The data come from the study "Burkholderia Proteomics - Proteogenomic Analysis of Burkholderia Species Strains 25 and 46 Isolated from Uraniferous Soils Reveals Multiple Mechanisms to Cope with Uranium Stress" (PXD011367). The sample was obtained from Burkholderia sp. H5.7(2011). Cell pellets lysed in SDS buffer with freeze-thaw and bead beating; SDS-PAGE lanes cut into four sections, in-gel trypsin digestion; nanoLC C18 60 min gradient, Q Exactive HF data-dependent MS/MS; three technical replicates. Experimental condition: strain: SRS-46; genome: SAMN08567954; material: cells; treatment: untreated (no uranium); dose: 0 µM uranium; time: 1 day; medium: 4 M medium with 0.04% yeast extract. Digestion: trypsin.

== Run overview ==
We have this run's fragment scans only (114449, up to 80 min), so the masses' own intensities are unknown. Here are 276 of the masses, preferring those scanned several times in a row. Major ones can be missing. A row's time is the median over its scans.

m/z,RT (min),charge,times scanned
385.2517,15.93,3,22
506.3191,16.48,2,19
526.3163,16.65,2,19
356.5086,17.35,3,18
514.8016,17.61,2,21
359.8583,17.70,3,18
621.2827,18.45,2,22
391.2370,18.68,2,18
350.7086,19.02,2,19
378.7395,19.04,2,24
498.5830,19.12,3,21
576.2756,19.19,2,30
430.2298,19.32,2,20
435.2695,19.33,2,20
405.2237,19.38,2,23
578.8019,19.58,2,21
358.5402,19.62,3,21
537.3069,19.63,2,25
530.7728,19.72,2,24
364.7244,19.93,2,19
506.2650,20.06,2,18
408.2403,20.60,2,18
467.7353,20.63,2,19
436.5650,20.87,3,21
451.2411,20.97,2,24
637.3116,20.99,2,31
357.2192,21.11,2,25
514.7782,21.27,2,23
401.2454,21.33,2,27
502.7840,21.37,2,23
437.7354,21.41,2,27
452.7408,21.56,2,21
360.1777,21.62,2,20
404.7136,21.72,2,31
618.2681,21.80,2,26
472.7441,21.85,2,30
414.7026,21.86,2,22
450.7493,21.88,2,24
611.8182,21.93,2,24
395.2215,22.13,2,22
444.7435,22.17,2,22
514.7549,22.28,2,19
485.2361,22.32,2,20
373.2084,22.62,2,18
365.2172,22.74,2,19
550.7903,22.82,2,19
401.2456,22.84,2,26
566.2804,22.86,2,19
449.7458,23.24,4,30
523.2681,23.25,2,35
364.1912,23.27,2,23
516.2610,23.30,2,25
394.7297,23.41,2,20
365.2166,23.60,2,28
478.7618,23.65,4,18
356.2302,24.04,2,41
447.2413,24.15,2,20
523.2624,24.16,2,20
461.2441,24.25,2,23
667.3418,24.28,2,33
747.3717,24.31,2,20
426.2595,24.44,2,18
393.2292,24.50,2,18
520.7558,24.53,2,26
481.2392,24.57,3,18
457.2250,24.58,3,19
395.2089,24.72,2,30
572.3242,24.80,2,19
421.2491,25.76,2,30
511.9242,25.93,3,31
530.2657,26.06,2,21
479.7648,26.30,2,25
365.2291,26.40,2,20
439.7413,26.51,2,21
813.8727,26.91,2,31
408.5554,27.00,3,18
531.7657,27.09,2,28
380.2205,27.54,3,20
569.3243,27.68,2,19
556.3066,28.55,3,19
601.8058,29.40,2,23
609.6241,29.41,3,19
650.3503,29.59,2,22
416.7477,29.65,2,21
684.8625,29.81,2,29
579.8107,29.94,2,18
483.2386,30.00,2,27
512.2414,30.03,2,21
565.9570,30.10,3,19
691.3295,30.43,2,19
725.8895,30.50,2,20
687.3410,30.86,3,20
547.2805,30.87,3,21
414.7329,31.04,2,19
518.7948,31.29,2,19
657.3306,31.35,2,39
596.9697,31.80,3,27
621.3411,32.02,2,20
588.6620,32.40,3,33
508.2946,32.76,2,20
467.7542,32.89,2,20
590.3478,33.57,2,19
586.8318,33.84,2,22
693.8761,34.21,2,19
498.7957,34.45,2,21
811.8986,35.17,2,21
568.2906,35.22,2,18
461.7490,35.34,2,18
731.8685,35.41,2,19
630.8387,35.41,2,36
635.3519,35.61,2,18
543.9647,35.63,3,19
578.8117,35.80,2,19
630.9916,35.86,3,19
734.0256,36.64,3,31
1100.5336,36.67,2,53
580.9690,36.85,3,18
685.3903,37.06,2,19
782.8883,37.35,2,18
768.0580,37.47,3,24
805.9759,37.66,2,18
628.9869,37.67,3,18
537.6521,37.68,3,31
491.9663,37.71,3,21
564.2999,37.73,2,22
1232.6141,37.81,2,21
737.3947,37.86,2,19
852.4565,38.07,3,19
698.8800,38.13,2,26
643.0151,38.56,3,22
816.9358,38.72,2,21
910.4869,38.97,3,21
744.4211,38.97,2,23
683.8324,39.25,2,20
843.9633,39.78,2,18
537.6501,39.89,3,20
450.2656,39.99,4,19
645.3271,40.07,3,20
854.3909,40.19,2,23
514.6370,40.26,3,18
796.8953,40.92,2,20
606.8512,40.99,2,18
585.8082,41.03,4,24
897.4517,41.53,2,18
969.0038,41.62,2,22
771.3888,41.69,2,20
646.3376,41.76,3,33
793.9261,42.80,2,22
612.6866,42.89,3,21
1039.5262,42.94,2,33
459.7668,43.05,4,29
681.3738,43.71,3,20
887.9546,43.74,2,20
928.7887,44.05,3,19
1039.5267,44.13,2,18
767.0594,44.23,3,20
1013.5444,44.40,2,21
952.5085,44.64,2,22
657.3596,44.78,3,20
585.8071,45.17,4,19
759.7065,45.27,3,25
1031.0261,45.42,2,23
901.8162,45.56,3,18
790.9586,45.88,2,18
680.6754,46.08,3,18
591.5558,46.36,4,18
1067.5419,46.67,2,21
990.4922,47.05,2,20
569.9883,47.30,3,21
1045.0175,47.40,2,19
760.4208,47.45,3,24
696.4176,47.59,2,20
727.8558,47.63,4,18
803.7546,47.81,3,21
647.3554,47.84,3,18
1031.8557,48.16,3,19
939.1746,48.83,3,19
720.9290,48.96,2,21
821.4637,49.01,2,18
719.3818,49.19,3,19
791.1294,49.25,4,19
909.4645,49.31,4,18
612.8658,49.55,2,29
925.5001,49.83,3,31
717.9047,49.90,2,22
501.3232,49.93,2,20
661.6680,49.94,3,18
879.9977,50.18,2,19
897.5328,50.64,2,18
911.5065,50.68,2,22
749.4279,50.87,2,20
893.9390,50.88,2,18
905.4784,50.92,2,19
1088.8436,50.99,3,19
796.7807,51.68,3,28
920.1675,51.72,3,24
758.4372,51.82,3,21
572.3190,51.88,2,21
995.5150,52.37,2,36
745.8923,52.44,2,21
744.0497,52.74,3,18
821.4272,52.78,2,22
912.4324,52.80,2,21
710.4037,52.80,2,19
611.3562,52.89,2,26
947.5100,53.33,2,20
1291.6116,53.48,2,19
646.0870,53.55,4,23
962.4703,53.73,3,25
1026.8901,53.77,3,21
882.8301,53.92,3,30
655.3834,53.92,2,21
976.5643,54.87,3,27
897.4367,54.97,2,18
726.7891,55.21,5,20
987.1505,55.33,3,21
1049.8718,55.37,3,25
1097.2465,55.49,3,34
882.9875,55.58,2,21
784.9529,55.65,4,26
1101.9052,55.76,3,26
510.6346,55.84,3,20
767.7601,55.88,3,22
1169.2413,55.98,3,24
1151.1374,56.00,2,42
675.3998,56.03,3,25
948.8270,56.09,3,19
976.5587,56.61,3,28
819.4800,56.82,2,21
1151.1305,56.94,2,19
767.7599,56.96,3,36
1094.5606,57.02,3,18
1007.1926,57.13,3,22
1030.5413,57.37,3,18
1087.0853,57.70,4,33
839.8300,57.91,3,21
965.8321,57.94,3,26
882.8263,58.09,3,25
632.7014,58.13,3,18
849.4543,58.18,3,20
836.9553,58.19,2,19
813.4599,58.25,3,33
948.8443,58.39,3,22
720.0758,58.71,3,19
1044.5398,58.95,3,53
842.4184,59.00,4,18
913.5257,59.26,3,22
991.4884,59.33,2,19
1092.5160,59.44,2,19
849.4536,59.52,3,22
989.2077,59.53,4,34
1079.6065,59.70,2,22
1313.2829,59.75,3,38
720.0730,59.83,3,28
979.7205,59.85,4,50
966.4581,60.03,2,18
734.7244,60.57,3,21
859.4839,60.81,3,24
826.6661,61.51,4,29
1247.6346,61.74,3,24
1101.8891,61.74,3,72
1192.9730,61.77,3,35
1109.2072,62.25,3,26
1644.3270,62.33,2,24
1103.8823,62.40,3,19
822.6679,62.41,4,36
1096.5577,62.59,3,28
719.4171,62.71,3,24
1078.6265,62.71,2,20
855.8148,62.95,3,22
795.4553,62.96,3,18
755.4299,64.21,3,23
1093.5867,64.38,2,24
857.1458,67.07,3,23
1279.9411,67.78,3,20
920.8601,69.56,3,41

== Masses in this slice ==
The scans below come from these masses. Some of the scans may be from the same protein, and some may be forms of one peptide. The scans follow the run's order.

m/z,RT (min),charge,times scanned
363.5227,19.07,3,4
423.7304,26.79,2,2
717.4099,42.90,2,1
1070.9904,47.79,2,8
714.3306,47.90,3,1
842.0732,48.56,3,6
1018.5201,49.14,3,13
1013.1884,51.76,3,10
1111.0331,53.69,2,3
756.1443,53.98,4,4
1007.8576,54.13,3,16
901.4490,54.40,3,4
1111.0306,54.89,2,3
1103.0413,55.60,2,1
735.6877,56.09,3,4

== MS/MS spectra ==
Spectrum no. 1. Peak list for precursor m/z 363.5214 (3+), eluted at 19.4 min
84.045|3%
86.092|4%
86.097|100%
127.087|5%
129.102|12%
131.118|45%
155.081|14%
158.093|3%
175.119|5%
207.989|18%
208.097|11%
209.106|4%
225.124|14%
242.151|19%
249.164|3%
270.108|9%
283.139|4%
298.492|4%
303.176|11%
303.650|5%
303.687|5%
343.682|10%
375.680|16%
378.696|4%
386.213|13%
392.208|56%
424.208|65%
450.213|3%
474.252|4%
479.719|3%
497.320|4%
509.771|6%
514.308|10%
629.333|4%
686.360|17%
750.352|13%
Candidate peptides:
1. LQPGDKM[Oxidation]AGR (98%)
From: DNA-directed RNA polymerase subunit beta (rpoB, A0A0J5VT28, Burkholderia cepacia)
Ion assignments: L/I immonium at 86.10, y8++ at 424.21, y8-CH4SO++ at 392.21, b2 at 242.15, y7-CH4SO at 686.36, y7++ at 375.68, int. PG at 155.08, b2-NH3 at 225.12, y7 at 750.35, y4-CH4SO at 386.21, y3 at 303.18, y7-CH4SO++ at 343.68, y5-CH4SO at 514.31, int. PGD at 270.11, y1 at 175.12, int. PG-CO at 127.09, y6-CH4SO at 629.33, y8+++ at 283.14, y4 at 450.21, y9-NH3++ at 479.72, Q-NH3 immonium at 84.05, y1-NH3 at 158.09

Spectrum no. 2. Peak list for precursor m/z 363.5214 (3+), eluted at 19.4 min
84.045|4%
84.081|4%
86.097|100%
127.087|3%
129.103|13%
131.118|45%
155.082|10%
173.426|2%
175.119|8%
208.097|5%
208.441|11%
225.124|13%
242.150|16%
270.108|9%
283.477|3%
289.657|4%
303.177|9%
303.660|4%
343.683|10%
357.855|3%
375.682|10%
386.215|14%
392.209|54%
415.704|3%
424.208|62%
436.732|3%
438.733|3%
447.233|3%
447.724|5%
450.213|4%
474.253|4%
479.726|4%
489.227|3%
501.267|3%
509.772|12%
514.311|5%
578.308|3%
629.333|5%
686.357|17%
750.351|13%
The same precursor as scan 1 and at about the same time. Recurring here: scan 1's b2, y1, y3, y4, y7, y7++ and y8++.
Candidate peptides:
1. LQPGDKM[Oxidation]AGR (99%)
From: DNA-directed RNA polymerase subunit beta (rpoB, A0A0J5VT28, Burkholderia cepacia)
Ion assignments: L/I immonium at 86.10, y8++ at 424.21, y8-CH4SO++ at 392.21, y7-CH4SO at 686.36, b2 at 242.15, y4-CH4SO at 386.22, b2-NH3 at 225.12, y7 at 750.35, int. PG at 155.08, y7-CH4SO++ at 343.68, y7++ at 375.68, int. PGD at 270.11, y3 at 303.18, y1 at 175.12, y6-CH4SO at 629.33, y5-CH4SO at 514.31, y9-NH3++ at 479.73, K-NH3 immonium at 84.08, y5++ at 289.66, Q-NH3 immonium at 84.05, y4 at 450.21, int. PG-CO at 127.09, y5 at 578.31

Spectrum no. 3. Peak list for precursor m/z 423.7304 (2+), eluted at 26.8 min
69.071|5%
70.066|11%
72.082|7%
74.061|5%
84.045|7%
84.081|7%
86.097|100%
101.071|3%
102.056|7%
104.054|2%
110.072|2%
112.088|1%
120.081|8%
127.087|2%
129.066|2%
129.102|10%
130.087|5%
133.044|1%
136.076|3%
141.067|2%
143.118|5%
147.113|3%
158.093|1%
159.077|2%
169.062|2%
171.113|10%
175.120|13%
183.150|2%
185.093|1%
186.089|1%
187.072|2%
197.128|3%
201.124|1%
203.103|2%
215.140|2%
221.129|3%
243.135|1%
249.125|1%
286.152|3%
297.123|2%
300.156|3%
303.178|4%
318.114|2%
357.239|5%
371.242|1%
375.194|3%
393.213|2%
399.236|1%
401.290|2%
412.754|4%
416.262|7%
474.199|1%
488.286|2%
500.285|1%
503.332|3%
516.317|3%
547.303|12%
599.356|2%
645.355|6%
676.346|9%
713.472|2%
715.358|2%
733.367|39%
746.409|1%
Candidate peptides:
1. IGEMLQR (99%)
From: DNA-directed RNA polymerase subunit beta (rpoB, A0A0J5VT28, Burkholderia cepacia)
Ion assignments: L/I immonium at 86.10, y6 at 733.37, y1 at 175.12, y4 at 547.30, b2 at 171.11, y5 at 676.35, E-H2O immonium at 84.05, E immonium at 102.06, y3 at 416.26, a2 at 143.12, y2 at 303.18, Q immonium at 101.07, y2-NH3 at 286.15, b3 at 300.16, M immonium at 104.05, int. GE-H2O at 169.06, int. GEM at 318.11, int. GE-CO at 159.08, y6-H2O at 715.36, int. GE at 187.07, R-NH3 immonium at 112.09, y1-NH3 at 158.09, y3-NH3 at 399.24

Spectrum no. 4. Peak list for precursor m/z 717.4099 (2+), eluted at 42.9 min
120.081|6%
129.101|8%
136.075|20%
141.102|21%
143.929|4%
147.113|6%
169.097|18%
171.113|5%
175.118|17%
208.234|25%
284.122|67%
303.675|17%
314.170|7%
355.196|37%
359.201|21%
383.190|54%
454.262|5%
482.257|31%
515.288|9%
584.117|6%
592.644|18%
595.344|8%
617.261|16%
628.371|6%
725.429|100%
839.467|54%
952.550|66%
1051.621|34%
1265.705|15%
Candidate peptides:
1. PADVVLNPLGVPSR (99%)
From: DNA-directed RNA polymerase subunit beta (rpoB, A0A0J5VT28, Burkholderia cepacia)
Ion assignments: y7 at 725.43, b3 at 284.12, y9 at 952.55, b4 at 383.19, y8 at 839.47, a4 at 355.20, y10 at 1051.62, b5 at 482.26, a2 at 141.10, y3 at 359.20, b2 at 169.10, y1 at 175.12, y12 at 1265.71, y5 at 515.29, b6 at 595.34, int. DVV at 314.17, y6 at 628.37, int. LG at 171.11, a5 at 454.26

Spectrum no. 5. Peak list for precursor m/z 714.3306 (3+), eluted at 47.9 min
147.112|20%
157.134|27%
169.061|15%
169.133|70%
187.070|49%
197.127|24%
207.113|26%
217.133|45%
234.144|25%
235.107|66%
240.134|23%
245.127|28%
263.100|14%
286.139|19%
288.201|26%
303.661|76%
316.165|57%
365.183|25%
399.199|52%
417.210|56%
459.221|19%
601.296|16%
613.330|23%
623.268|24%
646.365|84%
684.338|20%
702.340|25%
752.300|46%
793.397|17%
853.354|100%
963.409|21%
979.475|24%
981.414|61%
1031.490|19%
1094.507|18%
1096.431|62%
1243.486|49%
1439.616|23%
Candidate peptides:
1. EGVPFATPVFDGATEEE[Methyl]M[Oxidation]GK (40%)
2. EGVPFATPVFDGATEE[Methyl]EM[Oxidation]GK (35%)
3. other (25%)
From: DNA-directed RNA polymerase subunit beta (rpoB, A0A0J5VT28, Burkholderia cepacia), if the peptide is right
Ion assignments (first sequence): y7 at 853.35, y10 at 1096.43, y9 at 981.41, int. PFA at 316.17, int. PFAT at 417.21, b2 at 187.07, y11 at 1243.49, y6 at 752.30, b7 at 702.34, b4-H2O at 365.18, y5 at 623.27, y13 at 1439.62, int. PFATPV at 613.33, y9-H2O at 963.41, b7-H2O at 684.34, y1 at 147.11, b3 at 286.14, int. PVFD at 459.22, b6 at 601.30, b2-H2O at 169.06

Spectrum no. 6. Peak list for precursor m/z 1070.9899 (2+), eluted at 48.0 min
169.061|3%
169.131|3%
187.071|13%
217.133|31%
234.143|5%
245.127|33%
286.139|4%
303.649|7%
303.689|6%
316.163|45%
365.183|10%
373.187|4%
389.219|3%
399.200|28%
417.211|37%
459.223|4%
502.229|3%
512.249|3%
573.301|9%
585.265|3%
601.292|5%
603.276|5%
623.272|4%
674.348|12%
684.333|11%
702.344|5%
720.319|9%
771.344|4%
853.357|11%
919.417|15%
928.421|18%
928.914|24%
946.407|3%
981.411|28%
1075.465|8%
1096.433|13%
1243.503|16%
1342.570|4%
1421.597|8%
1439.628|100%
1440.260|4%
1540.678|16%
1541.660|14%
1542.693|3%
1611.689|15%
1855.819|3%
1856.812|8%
Candidate peptides:
1. EGVPFATPVFDGATEEE[Methyl]M[Oxidation]GK (40%)
2. EGVPFATPVFDGATEE[Methyl]EM[Oxidation]GK (35%)
3. EGVPFATPVFDGATEEEM[Oxidation]GK[Methyl] (10%)
4. other (15%)
From: DNA-directed RNA polymerase subunit beta (rpoB, A0A0J5VT28, Burkholderia cepacia)
Ion assignments (first sequence): y13 at 1439.63, int. PFA at 316.16, int. PFAT at 417.21, int. PF at 245.13, int. PF-CO at 217.13, y9 at 981.41, y17++ at 928.42, y11 at 1243.50, y14 at 1540.68, y17-H2O++ at 919.42, y15 at 1611.69, b2 at 187.07, y10 at 1096.43, a7 at 674.35, b7-H2O at 684.33, y7 at 853.36, b4-H2O at 365.18, y13++ at 720.32, a6 at 573.30, y13-H2O at 1421.60, b7 at 702.34, b6 at 601.29, y5 at 623.27, int. PVFD at 459.22, b3 at 286.14, y12 at 1342.57, b2-H2O at 169.06, b5-H2O at 512.25, y17 at 1855.82

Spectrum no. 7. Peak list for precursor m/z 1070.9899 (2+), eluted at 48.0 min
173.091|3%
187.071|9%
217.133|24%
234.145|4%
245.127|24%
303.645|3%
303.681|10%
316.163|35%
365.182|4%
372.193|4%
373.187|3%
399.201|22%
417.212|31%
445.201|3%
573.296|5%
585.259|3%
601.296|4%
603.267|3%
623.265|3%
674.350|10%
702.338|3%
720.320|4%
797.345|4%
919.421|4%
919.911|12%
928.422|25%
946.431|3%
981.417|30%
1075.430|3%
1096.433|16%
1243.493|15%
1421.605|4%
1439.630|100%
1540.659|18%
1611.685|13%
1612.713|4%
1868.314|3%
Candidate peptides:
1. EGVPFATPVFDGATEEE[Methyl]M[Oxidation]GK (20%)
2. EGVPFATPVFDGATEE[Methyl]EM[Oxidation]GK (15%)
3. other (65%)
From: DNA-directed RNA polymerase subunit beta (rpoB, A0A0J5VT28, Burkholderia cepacia), if the peptide is right
Ion assignments (first sequence): y13 at 1439.63, int. PFA at 316.16, int. PFAT at 417.21, y9 at 981.42, y17++ at 928.42, int. PF at 245.13, int. PF-CO at 217.13, y10 at 1096.43, y17-NH3++ at 919.91, a7 at 674.35, b2 at 187.07, b6 at 601.30, y13++ at 720.32, y17-H2O++ at 919.42, y13-H2O at 1421.61, b4-H2O at 365.18, b7 at 702.34, y5 at 623.27, int. AT at 173.09

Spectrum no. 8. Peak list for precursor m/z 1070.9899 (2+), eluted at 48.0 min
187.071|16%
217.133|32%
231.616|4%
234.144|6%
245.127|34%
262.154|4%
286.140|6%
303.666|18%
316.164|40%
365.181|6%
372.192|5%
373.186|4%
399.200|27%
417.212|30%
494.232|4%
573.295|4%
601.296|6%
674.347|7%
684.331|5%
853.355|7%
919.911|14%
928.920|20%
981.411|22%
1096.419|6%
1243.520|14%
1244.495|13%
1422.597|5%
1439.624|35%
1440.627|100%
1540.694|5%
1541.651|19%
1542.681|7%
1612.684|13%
Candidate peptides:
1. EGVPFATPVFDGATEEE[Methyl]M[Oxidation]GK (15%)
2. EGVPFATPVFDGATEE[Methyl]EM[Oxidation]GK (10%)
3. EGVPFATPVFDGATE[Methyl]EEM[Oxidation]GK (10%)
4. other (65%)
From: DNA-directed RNA polymerase subunit beta (rpoB, A0A0J5VT28, Burkholderia cepacia), if the peptide is right
Ion assignments (first sequence): int. PFA at 316.16, y13 at 1439.62, int. PFAT at 417.21, y9 at 981.41, b2 at 187.07, y11 at 1243.52, y17-NH3++ at 919.91, y7 at 853.36, b3 at 286.14, b4-H2O at 365.18, b6 at 601.30, b7-H2O at 684.33, y13-NH3 at 1422.60, y14 at 1540.69, y4 at 494.23

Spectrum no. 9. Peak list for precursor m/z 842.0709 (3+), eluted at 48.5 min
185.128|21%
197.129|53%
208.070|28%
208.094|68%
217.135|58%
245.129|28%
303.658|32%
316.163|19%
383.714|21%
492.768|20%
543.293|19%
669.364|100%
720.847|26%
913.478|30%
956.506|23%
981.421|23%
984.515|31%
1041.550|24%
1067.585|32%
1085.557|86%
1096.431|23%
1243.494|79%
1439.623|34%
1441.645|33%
Candidate peptides:
1. NLREGVPFATPVFDGATEE[Methyl]EM[Oxidation]GK (10%)
2. NLREGVPFATPVFDGATEEE[Methyl]M[Oxidation]GK (10%)
3. NLREGVPFATPVFDGATE[Methyl]EEM[Oxidation]GK (10%)
4. other (70%)
From: DNA-directed RNA polymerase subunit beta (rpoB, A0A0J5VT28, Burkholderia cepacia), if the peptide is right
Ion assignments (first sequence): b6 at 669.36, b10 at 1085.56, y11 at 1243.49, int. VP at 197.13, y13 at 1439.62, b9 at 984.52, b8 at 913.48, y9 at 981.42, y10 at 1096.43, b7++ at 383.71, b9++ at 492.77, int. PFA at 316.16, b10++ at 543.29

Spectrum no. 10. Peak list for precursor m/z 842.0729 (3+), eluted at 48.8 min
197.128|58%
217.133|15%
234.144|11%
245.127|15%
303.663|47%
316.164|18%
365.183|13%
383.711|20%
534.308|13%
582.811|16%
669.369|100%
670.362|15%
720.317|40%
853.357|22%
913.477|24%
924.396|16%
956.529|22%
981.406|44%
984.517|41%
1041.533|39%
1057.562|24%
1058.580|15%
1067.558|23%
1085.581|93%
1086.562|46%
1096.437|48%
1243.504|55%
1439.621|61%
Candidate peptides:
1. NLREGVPFATPVFDGATEE[Methyl]EM[Oxidation]GK (10%)
2. NLREGVPFATPVFDGATEEE[Methyl]M[Oxidation]GK (10%)
3. NLREGVPFATPVFDGATE[Methyl]EEM[Oxidation]GK (10%)
4. NLREGVPFATPVFDGATEEEM[Oxidation]GK[Methyl] (5%)
5. other (65%)
From: DNA-directed RNA polymerase subunit beta (rpoB, A0A0J5VT28, Burkholderia cepacia), if the peptide is right
Ion assignments (first sequence): b6 at 669.37, b10 at 1085.58, y13 at 1439.62, int. VP at 197.13, y11 at 1243.50, y10 at 1096.44, y9 at 981.41, b9 at 984.52, y13++ at 720.32, b8 at 913.48, b10-H2O at 1067.56, a9 at 956.53, y7 at 853.36, b7++ at 383.71, int. PFA at 316.16, b11-H2O++ at 582.81, y8 at 924.40, int. PF at 245.13, int. PF-CO at 217.13

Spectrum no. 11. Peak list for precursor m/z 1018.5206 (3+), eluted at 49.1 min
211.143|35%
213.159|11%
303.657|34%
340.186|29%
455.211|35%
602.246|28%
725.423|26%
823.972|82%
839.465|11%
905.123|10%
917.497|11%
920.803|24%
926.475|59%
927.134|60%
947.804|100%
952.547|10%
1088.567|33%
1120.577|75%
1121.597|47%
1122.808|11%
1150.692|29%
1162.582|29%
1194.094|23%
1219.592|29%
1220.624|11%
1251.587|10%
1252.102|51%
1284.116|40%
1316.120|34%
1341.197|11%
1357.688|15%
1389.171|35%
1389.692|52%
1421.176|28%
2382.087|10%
Against scan 4, the neutral mass is about 1619.73 Da heavier. Recurring here: that scan's y7, y8 and y9.
Candidate peptides:
1. IVPIEDM[Oxidation]PYM[Oxidation]ADGRPADVVLNPLGVPSR (90%)
From: DNA-directed RNA polymerase subunit beta (rpoB, A0A0J5VT28, Burkholderia cepacia)
Ion assignments: y16++ at 823.97, y21++ at 1120.58, y24-CH4SO++ at 1284.12, int. PIED at 455.21, y24++ at 1316.12, y21-CH4SO++ at 1088.57, int. PIE at 340.19, y23-CH4SO++ at 1219.59, y11 at 1150.69, y26++ at 1421.18, int. PIEDM[Oxidation] at 602.25, y7 at 725.42, y22++ at 1194.09, y8 at 839.47, b2 at 213.16, y23++ at 1251.59, y9 at 952.55

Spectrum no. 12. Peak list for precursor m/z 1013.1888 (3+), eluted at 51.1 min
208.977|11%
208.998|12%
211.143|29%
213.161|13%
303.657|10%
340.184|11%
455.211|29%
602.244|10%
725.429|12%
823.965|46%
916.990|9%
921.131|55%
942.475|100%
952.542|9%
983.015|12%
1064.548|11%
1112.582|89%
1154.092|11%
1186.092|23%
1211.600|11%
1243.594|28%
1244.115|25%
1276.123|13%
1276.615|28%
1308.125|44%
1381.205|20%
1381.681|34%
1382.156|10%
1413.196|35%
Relative to scan 11, this peptide measures about 16.00 Da lighter. Recurring here: scan 11's b2, y7, y9 and y16++. Moved by the same mass, divided by the ion's charge: scan 11's y21++ to 1112.58, y22++ to 1186.09, y23++ to 1243.59, y24++ to 1308.13, y26++ to 1413.20.
Candidate peptides:
1. IVPIEDM[Oxidation]PYMADGRPADVVLNPLGVPSR (85%)
2. other (15%)
From: DNA-directed RNA polymerase subunit beta (rpoB, A0A0J5VT28, Burkholderia cepacia)
Ion assignments: y21++ at 1112.58, y16++ at 823.97, y24++ at 1308.13, y26++ at 1413.20, int. PIED at 455.21, int. PI at 211.14, b11 at 1276.62, y23++ at 1243.59, y22++ at 1186.09, y26-CH4SO++ at 1381.21, b2 at 213.16, y24-CH4SO++ at 1276.12, y7 at 725.43, y22-CH4SO++ at 1154.09, int. PIE at 340.18, y23-CH4SO++ at 1211.60, int. PIEDM[Oxidation] at 602.24, y9 at 952.54, y18++ at 916.99

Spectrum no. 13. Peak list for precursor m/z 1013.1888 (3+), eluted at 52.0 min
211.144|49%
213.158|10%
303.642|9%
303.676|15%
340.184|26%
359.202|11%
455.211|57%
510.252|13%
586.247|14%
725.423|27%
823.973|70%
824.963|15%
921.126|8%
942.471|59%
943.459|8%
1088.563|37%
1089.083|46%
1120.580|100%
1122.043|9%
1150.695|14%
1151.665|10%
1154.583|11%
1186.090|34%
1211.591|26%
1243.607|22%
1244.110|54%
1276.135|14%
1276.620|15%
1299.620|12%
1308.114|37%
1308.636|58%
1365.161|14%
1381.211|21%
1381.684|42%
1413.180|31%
Same precursor as scan 12. A modification may sit on another residue here, which would move the fragments between the two sites. Shared peaks include scan 12's b2, b11, y7, y16++, y22++, y23++, y24++ and y26++.
Candidate peptides:
1. IVPIEDMPYM[Oxidation]ADGRPADVVLNPLGVPSR (85%)
2. other (15%)
From: DNA-directed RNA polymerase subunit beta (rpoB, A0A0J5VT28, Burkholderia cepacia)
Ion assignments: y21++ at 1120.58, y16++ at 823.97, y26+++ at 942.47, int. PIED at 455.21, y23++ isotope at 1244.11, y24++ at 1308.11, y22++ at 1186.09, y26++ at 1413.18, y7 at 725.42, int. PIE at 340.18, y23++ at 1243.61, b11 at 1276.62, int. PIEDM at 586.25, y11 at 1150.70, y24-CH4SO++ at 1276.14, y24-NH3++ at 1299.62, y3 at 359.20, b2 at 213.16

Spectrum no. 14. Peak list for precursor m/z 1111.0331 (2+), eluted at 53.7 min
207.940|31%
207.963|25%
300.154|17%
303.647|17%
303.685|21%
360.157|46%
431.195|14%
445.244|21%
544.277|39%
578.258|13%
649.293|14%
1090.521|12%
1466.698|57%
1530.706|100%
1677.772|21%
Candidate peptides:
1. MLDLAFPDDIAEQLGM[Oxidation]NPSK (90%)
From: DNA-directed RNA polymerase subunit beta (rpoB, A0A0J5VT28, Burkholderia cepacia)
Ion assignments: y14 at 1530.71, y14-CH4SO at 1466.70, b3 at 360.16, b5 at 544.28, y4 at 445.24, y15 at 1677.77, int. DLA at 300.15, y6 at 649.29, y10 at 1090.52

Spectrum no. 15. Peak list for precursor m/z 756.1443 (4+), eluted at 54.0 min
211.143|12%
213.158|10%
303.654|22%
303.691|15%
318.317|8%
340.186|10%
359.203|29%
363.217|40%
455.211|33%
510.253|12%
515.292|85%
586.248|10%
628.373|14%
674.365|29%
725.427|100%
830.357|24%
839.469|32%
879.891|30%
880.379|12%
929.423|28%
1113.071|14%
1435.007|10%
Relative to scan 13, the neutral mass is about 16.00 Da lighter. Shared peaks include that scan's b2, y3 and y7.
Candidate peptides:
1. IVPIEDMPYMADGRPADVVLNPLGVPSR (60%)
2. other (40%)
From: DNA-directed RNA polymerase subunit beta (rpoB, A0A0J5VT28, Burkholderia cepacia), if the peptide is right
Ion assignments: y7 at 725.43, y5 at 515.29, y7++ at 363.22, int. PIED at 455.21, y8 at 839.47, y3 at 359.20, y6 at 628.37, int. PI at 211.14, int. PIEDM at 586.25, int. PIE at 340.19, b2 at 213.16

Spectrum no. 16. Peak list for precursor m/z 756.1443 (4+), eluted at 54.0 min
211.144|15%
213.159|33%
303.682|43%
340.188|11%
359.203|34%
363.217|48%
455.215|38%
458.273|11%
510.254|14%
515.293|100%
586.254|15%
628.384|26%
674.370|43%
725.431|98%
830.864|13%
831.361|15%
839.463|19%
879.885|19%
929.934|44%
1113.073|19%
Compared with scan 13, the neutral mass is about 16.00 Da lighter. Recurring here: scan 13's b2, y3 and y7.
Candidate peptides:
1. IVPIEDMPYMADGRPADVVLNPLGVPSR (90%)
From: DNA-directed RNA polymerase subunit beta (rpoB, A0A0J5VT28, Burkholderia cepacia)
Ion assignments: y5 at 515.29, y7 at 725.43, y7++ at 363.22, int. PIED at 455.22, y3 at 359.20, b2 at 213.16, y6 at 628.38, y8 at 839.46, int. PIEDM at 586.25, int. PI at 211.14, int. PIE at 340.19, y4 at 458.27

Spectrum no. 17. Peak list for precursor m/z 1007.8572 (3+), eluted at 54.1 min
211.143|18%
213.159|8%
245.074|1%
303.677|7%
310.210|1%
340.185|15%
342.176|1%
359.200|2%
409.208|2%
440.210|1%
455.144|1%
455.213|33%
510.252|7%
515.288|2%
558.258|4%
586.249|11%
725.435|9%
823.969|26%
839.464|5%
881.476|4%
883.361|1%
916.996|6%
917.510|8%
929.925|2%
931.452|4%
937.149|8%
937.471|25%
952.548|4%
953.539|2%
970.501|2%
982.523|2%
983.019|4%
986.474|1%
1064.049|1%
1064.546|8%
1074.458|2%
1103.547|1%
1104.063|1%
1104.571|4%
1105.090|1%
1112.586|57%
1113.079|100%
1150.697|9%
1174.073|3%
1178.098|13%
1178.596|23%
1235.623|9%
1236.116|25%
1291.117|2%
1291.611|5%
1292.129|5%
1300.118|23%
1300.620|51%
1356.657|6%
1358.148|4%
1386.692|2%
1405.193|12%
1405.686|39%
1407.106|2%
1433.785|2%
Same neutral mass as scan 16, in a different charge state and at about the same time. Shared peaks include that scan's b2, y3, y5, y7 and y8.
Candidate peptides:
1. IVPIEDMPYMADGRPADVVLNPLGVPSR (99%)
From: DNA-directed RNA polymerase subunit beta (rpoB, A0A0J5VT28, Burkholderia cepacia)
Ion assignments: y21++ isotope at 1113.08, y21++ at 1112.59, y24++ isotope at 1300.62, y26++ isotope at 1405.69, int. PIED at 455.21, y16++ at 823.97, y23++ isotope at 1236.12, y24++ at 1300.12, y22++ isotope at 1178.60, int. PIE at 340.19, y22++ at 1178.10, y26++ at 1405.19, int. PIEDM at 586.25, y7 at 725.44, y23++ at 1235.62, y11 at 1150.70, b2 at 213.16, y18++ at 917.00, y25++ at 1356.66, y24-NH3++ at 1291.61, y8 at 839.46, y19++ isotope at 983.02, y9 at 952.55, y17++ at 881.48, y3 at 359.20, y14 at 1433.79, y19++ at 982.52, y5 at 515.29, y24-H2O++ at 1291.12, y21-H2O++ at 1103.55, y21-NH3++ at 1104.06, y20++ at 1064.05, b3 at 310.21, y3-NH3 at 342.18

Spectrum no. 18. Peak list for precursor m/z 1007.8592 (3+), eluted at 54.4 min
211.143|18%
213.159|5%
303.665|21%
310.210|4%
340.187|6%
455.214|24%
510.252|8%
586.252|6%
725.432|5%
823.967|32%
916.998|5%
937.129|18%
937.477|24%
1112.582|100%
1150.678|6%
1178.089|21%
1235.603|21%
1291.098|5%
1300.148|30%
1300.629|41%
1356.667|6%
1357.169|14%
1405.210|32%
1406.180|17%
Same precursor as scan 17 and at about the same time. Shared peaks include scan 17's y11, y16++, y18++, y21++, y22++, y23++, y25++ and y26++.
Candidate peptides:
1. IVPIEDMPYMADGRPADVVLNPLGVPSR (90%)
From: DNA-directed RNA polymerase subunit beta (rpoB, A0A0J5VT28, Burkholderia cepacia)
Ion assignments: y21++ at 1112.58, y16++ at 823.97, y26++ at 1405.21, y24++ at 1300.15, int. PIED at 455.21, y22++ at 1178.09, y23++ at 1235.60, y26+++ at 937.13, int. PI at 211.14, y25++ isotope at 1357.17, y11 at 1150.68, int. PIEDM at 586.25, y25++ at 1356.67, int. PIE at 340.19, b2 at 213.16, y7 at 725.43, y18++ at 917.00, b3 at 310.21

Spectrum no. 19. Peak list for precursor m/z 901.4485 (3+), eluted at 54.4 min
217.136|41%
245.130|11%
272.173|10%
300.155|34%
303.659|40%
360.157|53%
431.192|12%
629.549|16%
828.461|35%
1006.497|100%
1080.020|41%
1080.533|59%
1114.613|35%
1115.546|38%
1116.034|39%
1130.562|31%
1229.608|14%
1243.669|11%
Candidate peptides:
1. MLDLAFPDDIAEQLGMNPSKNQVR (90%)
From: DNA-directed RNA polymerase subunit beta (rpoB, A0A0J5VT28, Burkholderia cepacia)
Ion assignments: y18++ at 1006.50, b3 at 360.16, a2 at 217.14, y19++ at 1080.02, y20++ at 1115.55, y7 at 828.46, int. DLA at 300.16, y10 at 1130.56, y22++ at 1229.61, int. AFPD at 431.19, b2 at 245.13, y11 at 1243.67

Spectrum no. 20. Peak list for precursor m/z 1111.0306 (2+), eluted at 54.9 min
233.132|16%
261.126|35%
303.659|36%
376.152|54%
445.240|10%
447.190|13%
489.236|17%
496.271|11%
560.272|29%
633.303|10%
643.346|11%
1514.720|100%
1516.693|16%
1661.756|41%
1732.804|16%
Candidate peptides:
1. M[Oxidation]LDLAFPDDIAEQLGMNPSK (90%)
From: DNA-directed RNA polymerase subunit beta (rpoB, A0A0J5VT28, Burkholderia cepacia)
Ion assignments: y14 at 1514.72, b3 at 376.15, b2 at 261.13, b5 at 560.27, b4 at 489.24, y16 at 1732.80, a2 at 233.13, b6-CH4SO at 643.35, y6 at 633.30, y4 at 445.24

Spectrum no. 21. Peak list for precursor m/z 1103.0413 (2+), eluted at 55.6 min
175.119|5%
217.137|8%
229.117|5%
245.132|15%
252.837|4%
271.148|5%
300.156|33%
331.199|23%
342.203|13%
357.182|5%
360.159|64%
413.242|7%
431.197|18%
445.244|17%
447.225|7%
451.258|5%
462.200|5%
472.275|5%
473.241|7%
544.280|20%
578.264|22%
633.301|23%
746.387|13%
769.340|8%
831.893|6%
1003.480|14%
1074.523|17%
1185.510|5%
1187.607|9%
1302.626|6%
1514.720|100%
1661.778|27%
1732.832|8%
Against scan 20, this peptide measures about 15.98 Da lighter. Recurring here: scan 20's y4, y6, y14 and y16. Shifted by that mass: that scan's b5 to 544.28.
Candidate peptides:
1. MLDLAFPDDIAEQLGMNPSK (99%)
From: DNA-directed RNA polymerase subunit beta (rpoB, A0A0J5VT28, Burkholderia cepacia)
Ion assignments: y14 at 1514.72, b3 at 360.16, int. DLA at 300.16, y15 at 1661.78, y6 at 633.30, y3 at 331.20, b5 at 544.28, y10 at 1074.52, y4 at 445.24, b2 at 245.13, y9 at 1003.48, int. LDL at 342.20, y7 at 746.39, y11 at 1187.61, a2 at 217.14, y16 at 1732.83, int. LDLA at 413.24, b4 at 473.24, int. DLAF at 447.23, y12 at 1302.63, int. LD at 229.12

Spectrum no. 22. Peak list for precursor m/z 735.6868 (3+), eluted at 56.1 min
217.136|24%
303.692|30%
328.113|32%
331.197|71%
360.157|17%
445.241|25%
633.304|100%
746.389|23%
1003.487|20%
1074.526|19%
Same neutral mass as scan 21, at another charge and at about the same time. Shared peaks include that scan's b3, y3, y4, y6, y7, y9 and y10.
Candidate peptides:
1. MLDLAFPDDIAEQLGMNPSK (90%)
From: DNA-directed RNA polymerase subunit beta (rpoB, A0A0J5VT28, Burkholderia cepacia)
Ion assignments: y6 at 633.30, y3 at 331.20, int. PDD at 328.11, y4 at 445.24, a2 at 217.14, y7 at 746.39, y9 at 1003.49, y10 at 1074.53, b3 at 360.16

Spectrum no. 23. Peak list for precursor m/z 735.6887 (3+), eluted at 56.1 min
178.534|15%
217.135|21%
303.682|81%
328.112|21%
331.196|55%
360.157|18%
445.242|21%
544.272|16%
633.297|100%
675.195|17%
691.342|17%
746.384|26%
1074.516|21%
Same precursor as scan 22 and at about the same time. The peaks in common include that scan's b3, y3, y4, y6, y7 and y10.
Candidate peptides:
1. MLDLAFPDDIAEQLGMNPSK (90%)
From: DNA-directed RNA polymerase subunit beta (rpoB, A0A0J5VT28, Burkholderia cepacia)
Ion assignments: y6 at 633.30, y3 at 331.20, y7 at 746.38, y10 at 1074.52, a2 at 217.14, y4 at 445.24, int. PDD at 328.11, b3 at 360.16, b6 at 691.34, b5 at 544.27

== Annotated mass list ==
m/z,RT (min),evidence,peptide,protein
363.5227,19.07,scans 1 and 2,LQPGDKM[Oxidation]AGR,rpoB
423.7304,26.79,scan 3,IGEMLQR,rpoB
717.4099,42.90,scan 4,PADVVLNPLGVPSR,rpoB
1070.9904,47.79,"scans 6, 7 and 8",EGVPFATPVFDGATEEE[Methyl]M[Oxidation]GK (site uncertain),rpoB
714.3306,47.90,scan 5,EGVPFATPVFDGATEEE[Methyl]M[Oxidation]GK (only a guess),"rpoB, if the peptide is right"
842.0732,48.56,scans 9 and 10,NLREGVPFATPVFDGATEE[Methyl]EM[Oxidation]GK (only a guess),"rpoB, if the peptide is right"
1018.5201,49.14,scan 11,IVPIEDM[Oxidation]PYM[Oxidation]ADGRPADVVLNPLGVPSR,rpoB
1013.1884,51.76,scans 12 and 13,IVPIEDMPYM[Oxidation]ADGRPADVVLNPLGVPSR,rpoB
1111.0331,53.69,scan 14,MLDLAFPDDIAEQLGM[Oxidation]NPSK,rpoB
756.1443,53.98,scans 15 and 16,IVPIEDMPYMADGRPADVVLNPLGVPSR,rpoB
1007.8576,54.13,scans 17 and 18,IVPIEDMPYMADGRPADVVLNPLGVPSR,rpoB
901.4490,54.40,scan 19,MLDLAFPDDIAEQLGMNPSKNQVR,rpoB
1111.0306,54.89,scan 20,M[Oxidation]LDLAFPDDIAEQLGMNPSK,rpoB
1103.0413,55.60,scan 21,MLDLAFPDDIAEQLGMNPSK,rpoB
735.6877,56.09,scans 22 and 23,MLDLAFPDDIAEQLGMNPSK,rpoB

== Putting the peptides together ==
- Scans 1, 2, 3, 4, 6, 11, 12, 13, 14, 16, 17, 18, 19, 20, 21, 22 and 23: 7 peptides of DNA-directed RNA polymerase subunit beta (rpoB, A0A0J5VT28, Burkholderia cepacia). These scans cover residues 1079-1088, 1098-1125, 1147-1153 and 1194-1237 of its 1368 residues. Scans 5, 7, 8, 9, 10 and 15 may belong here too.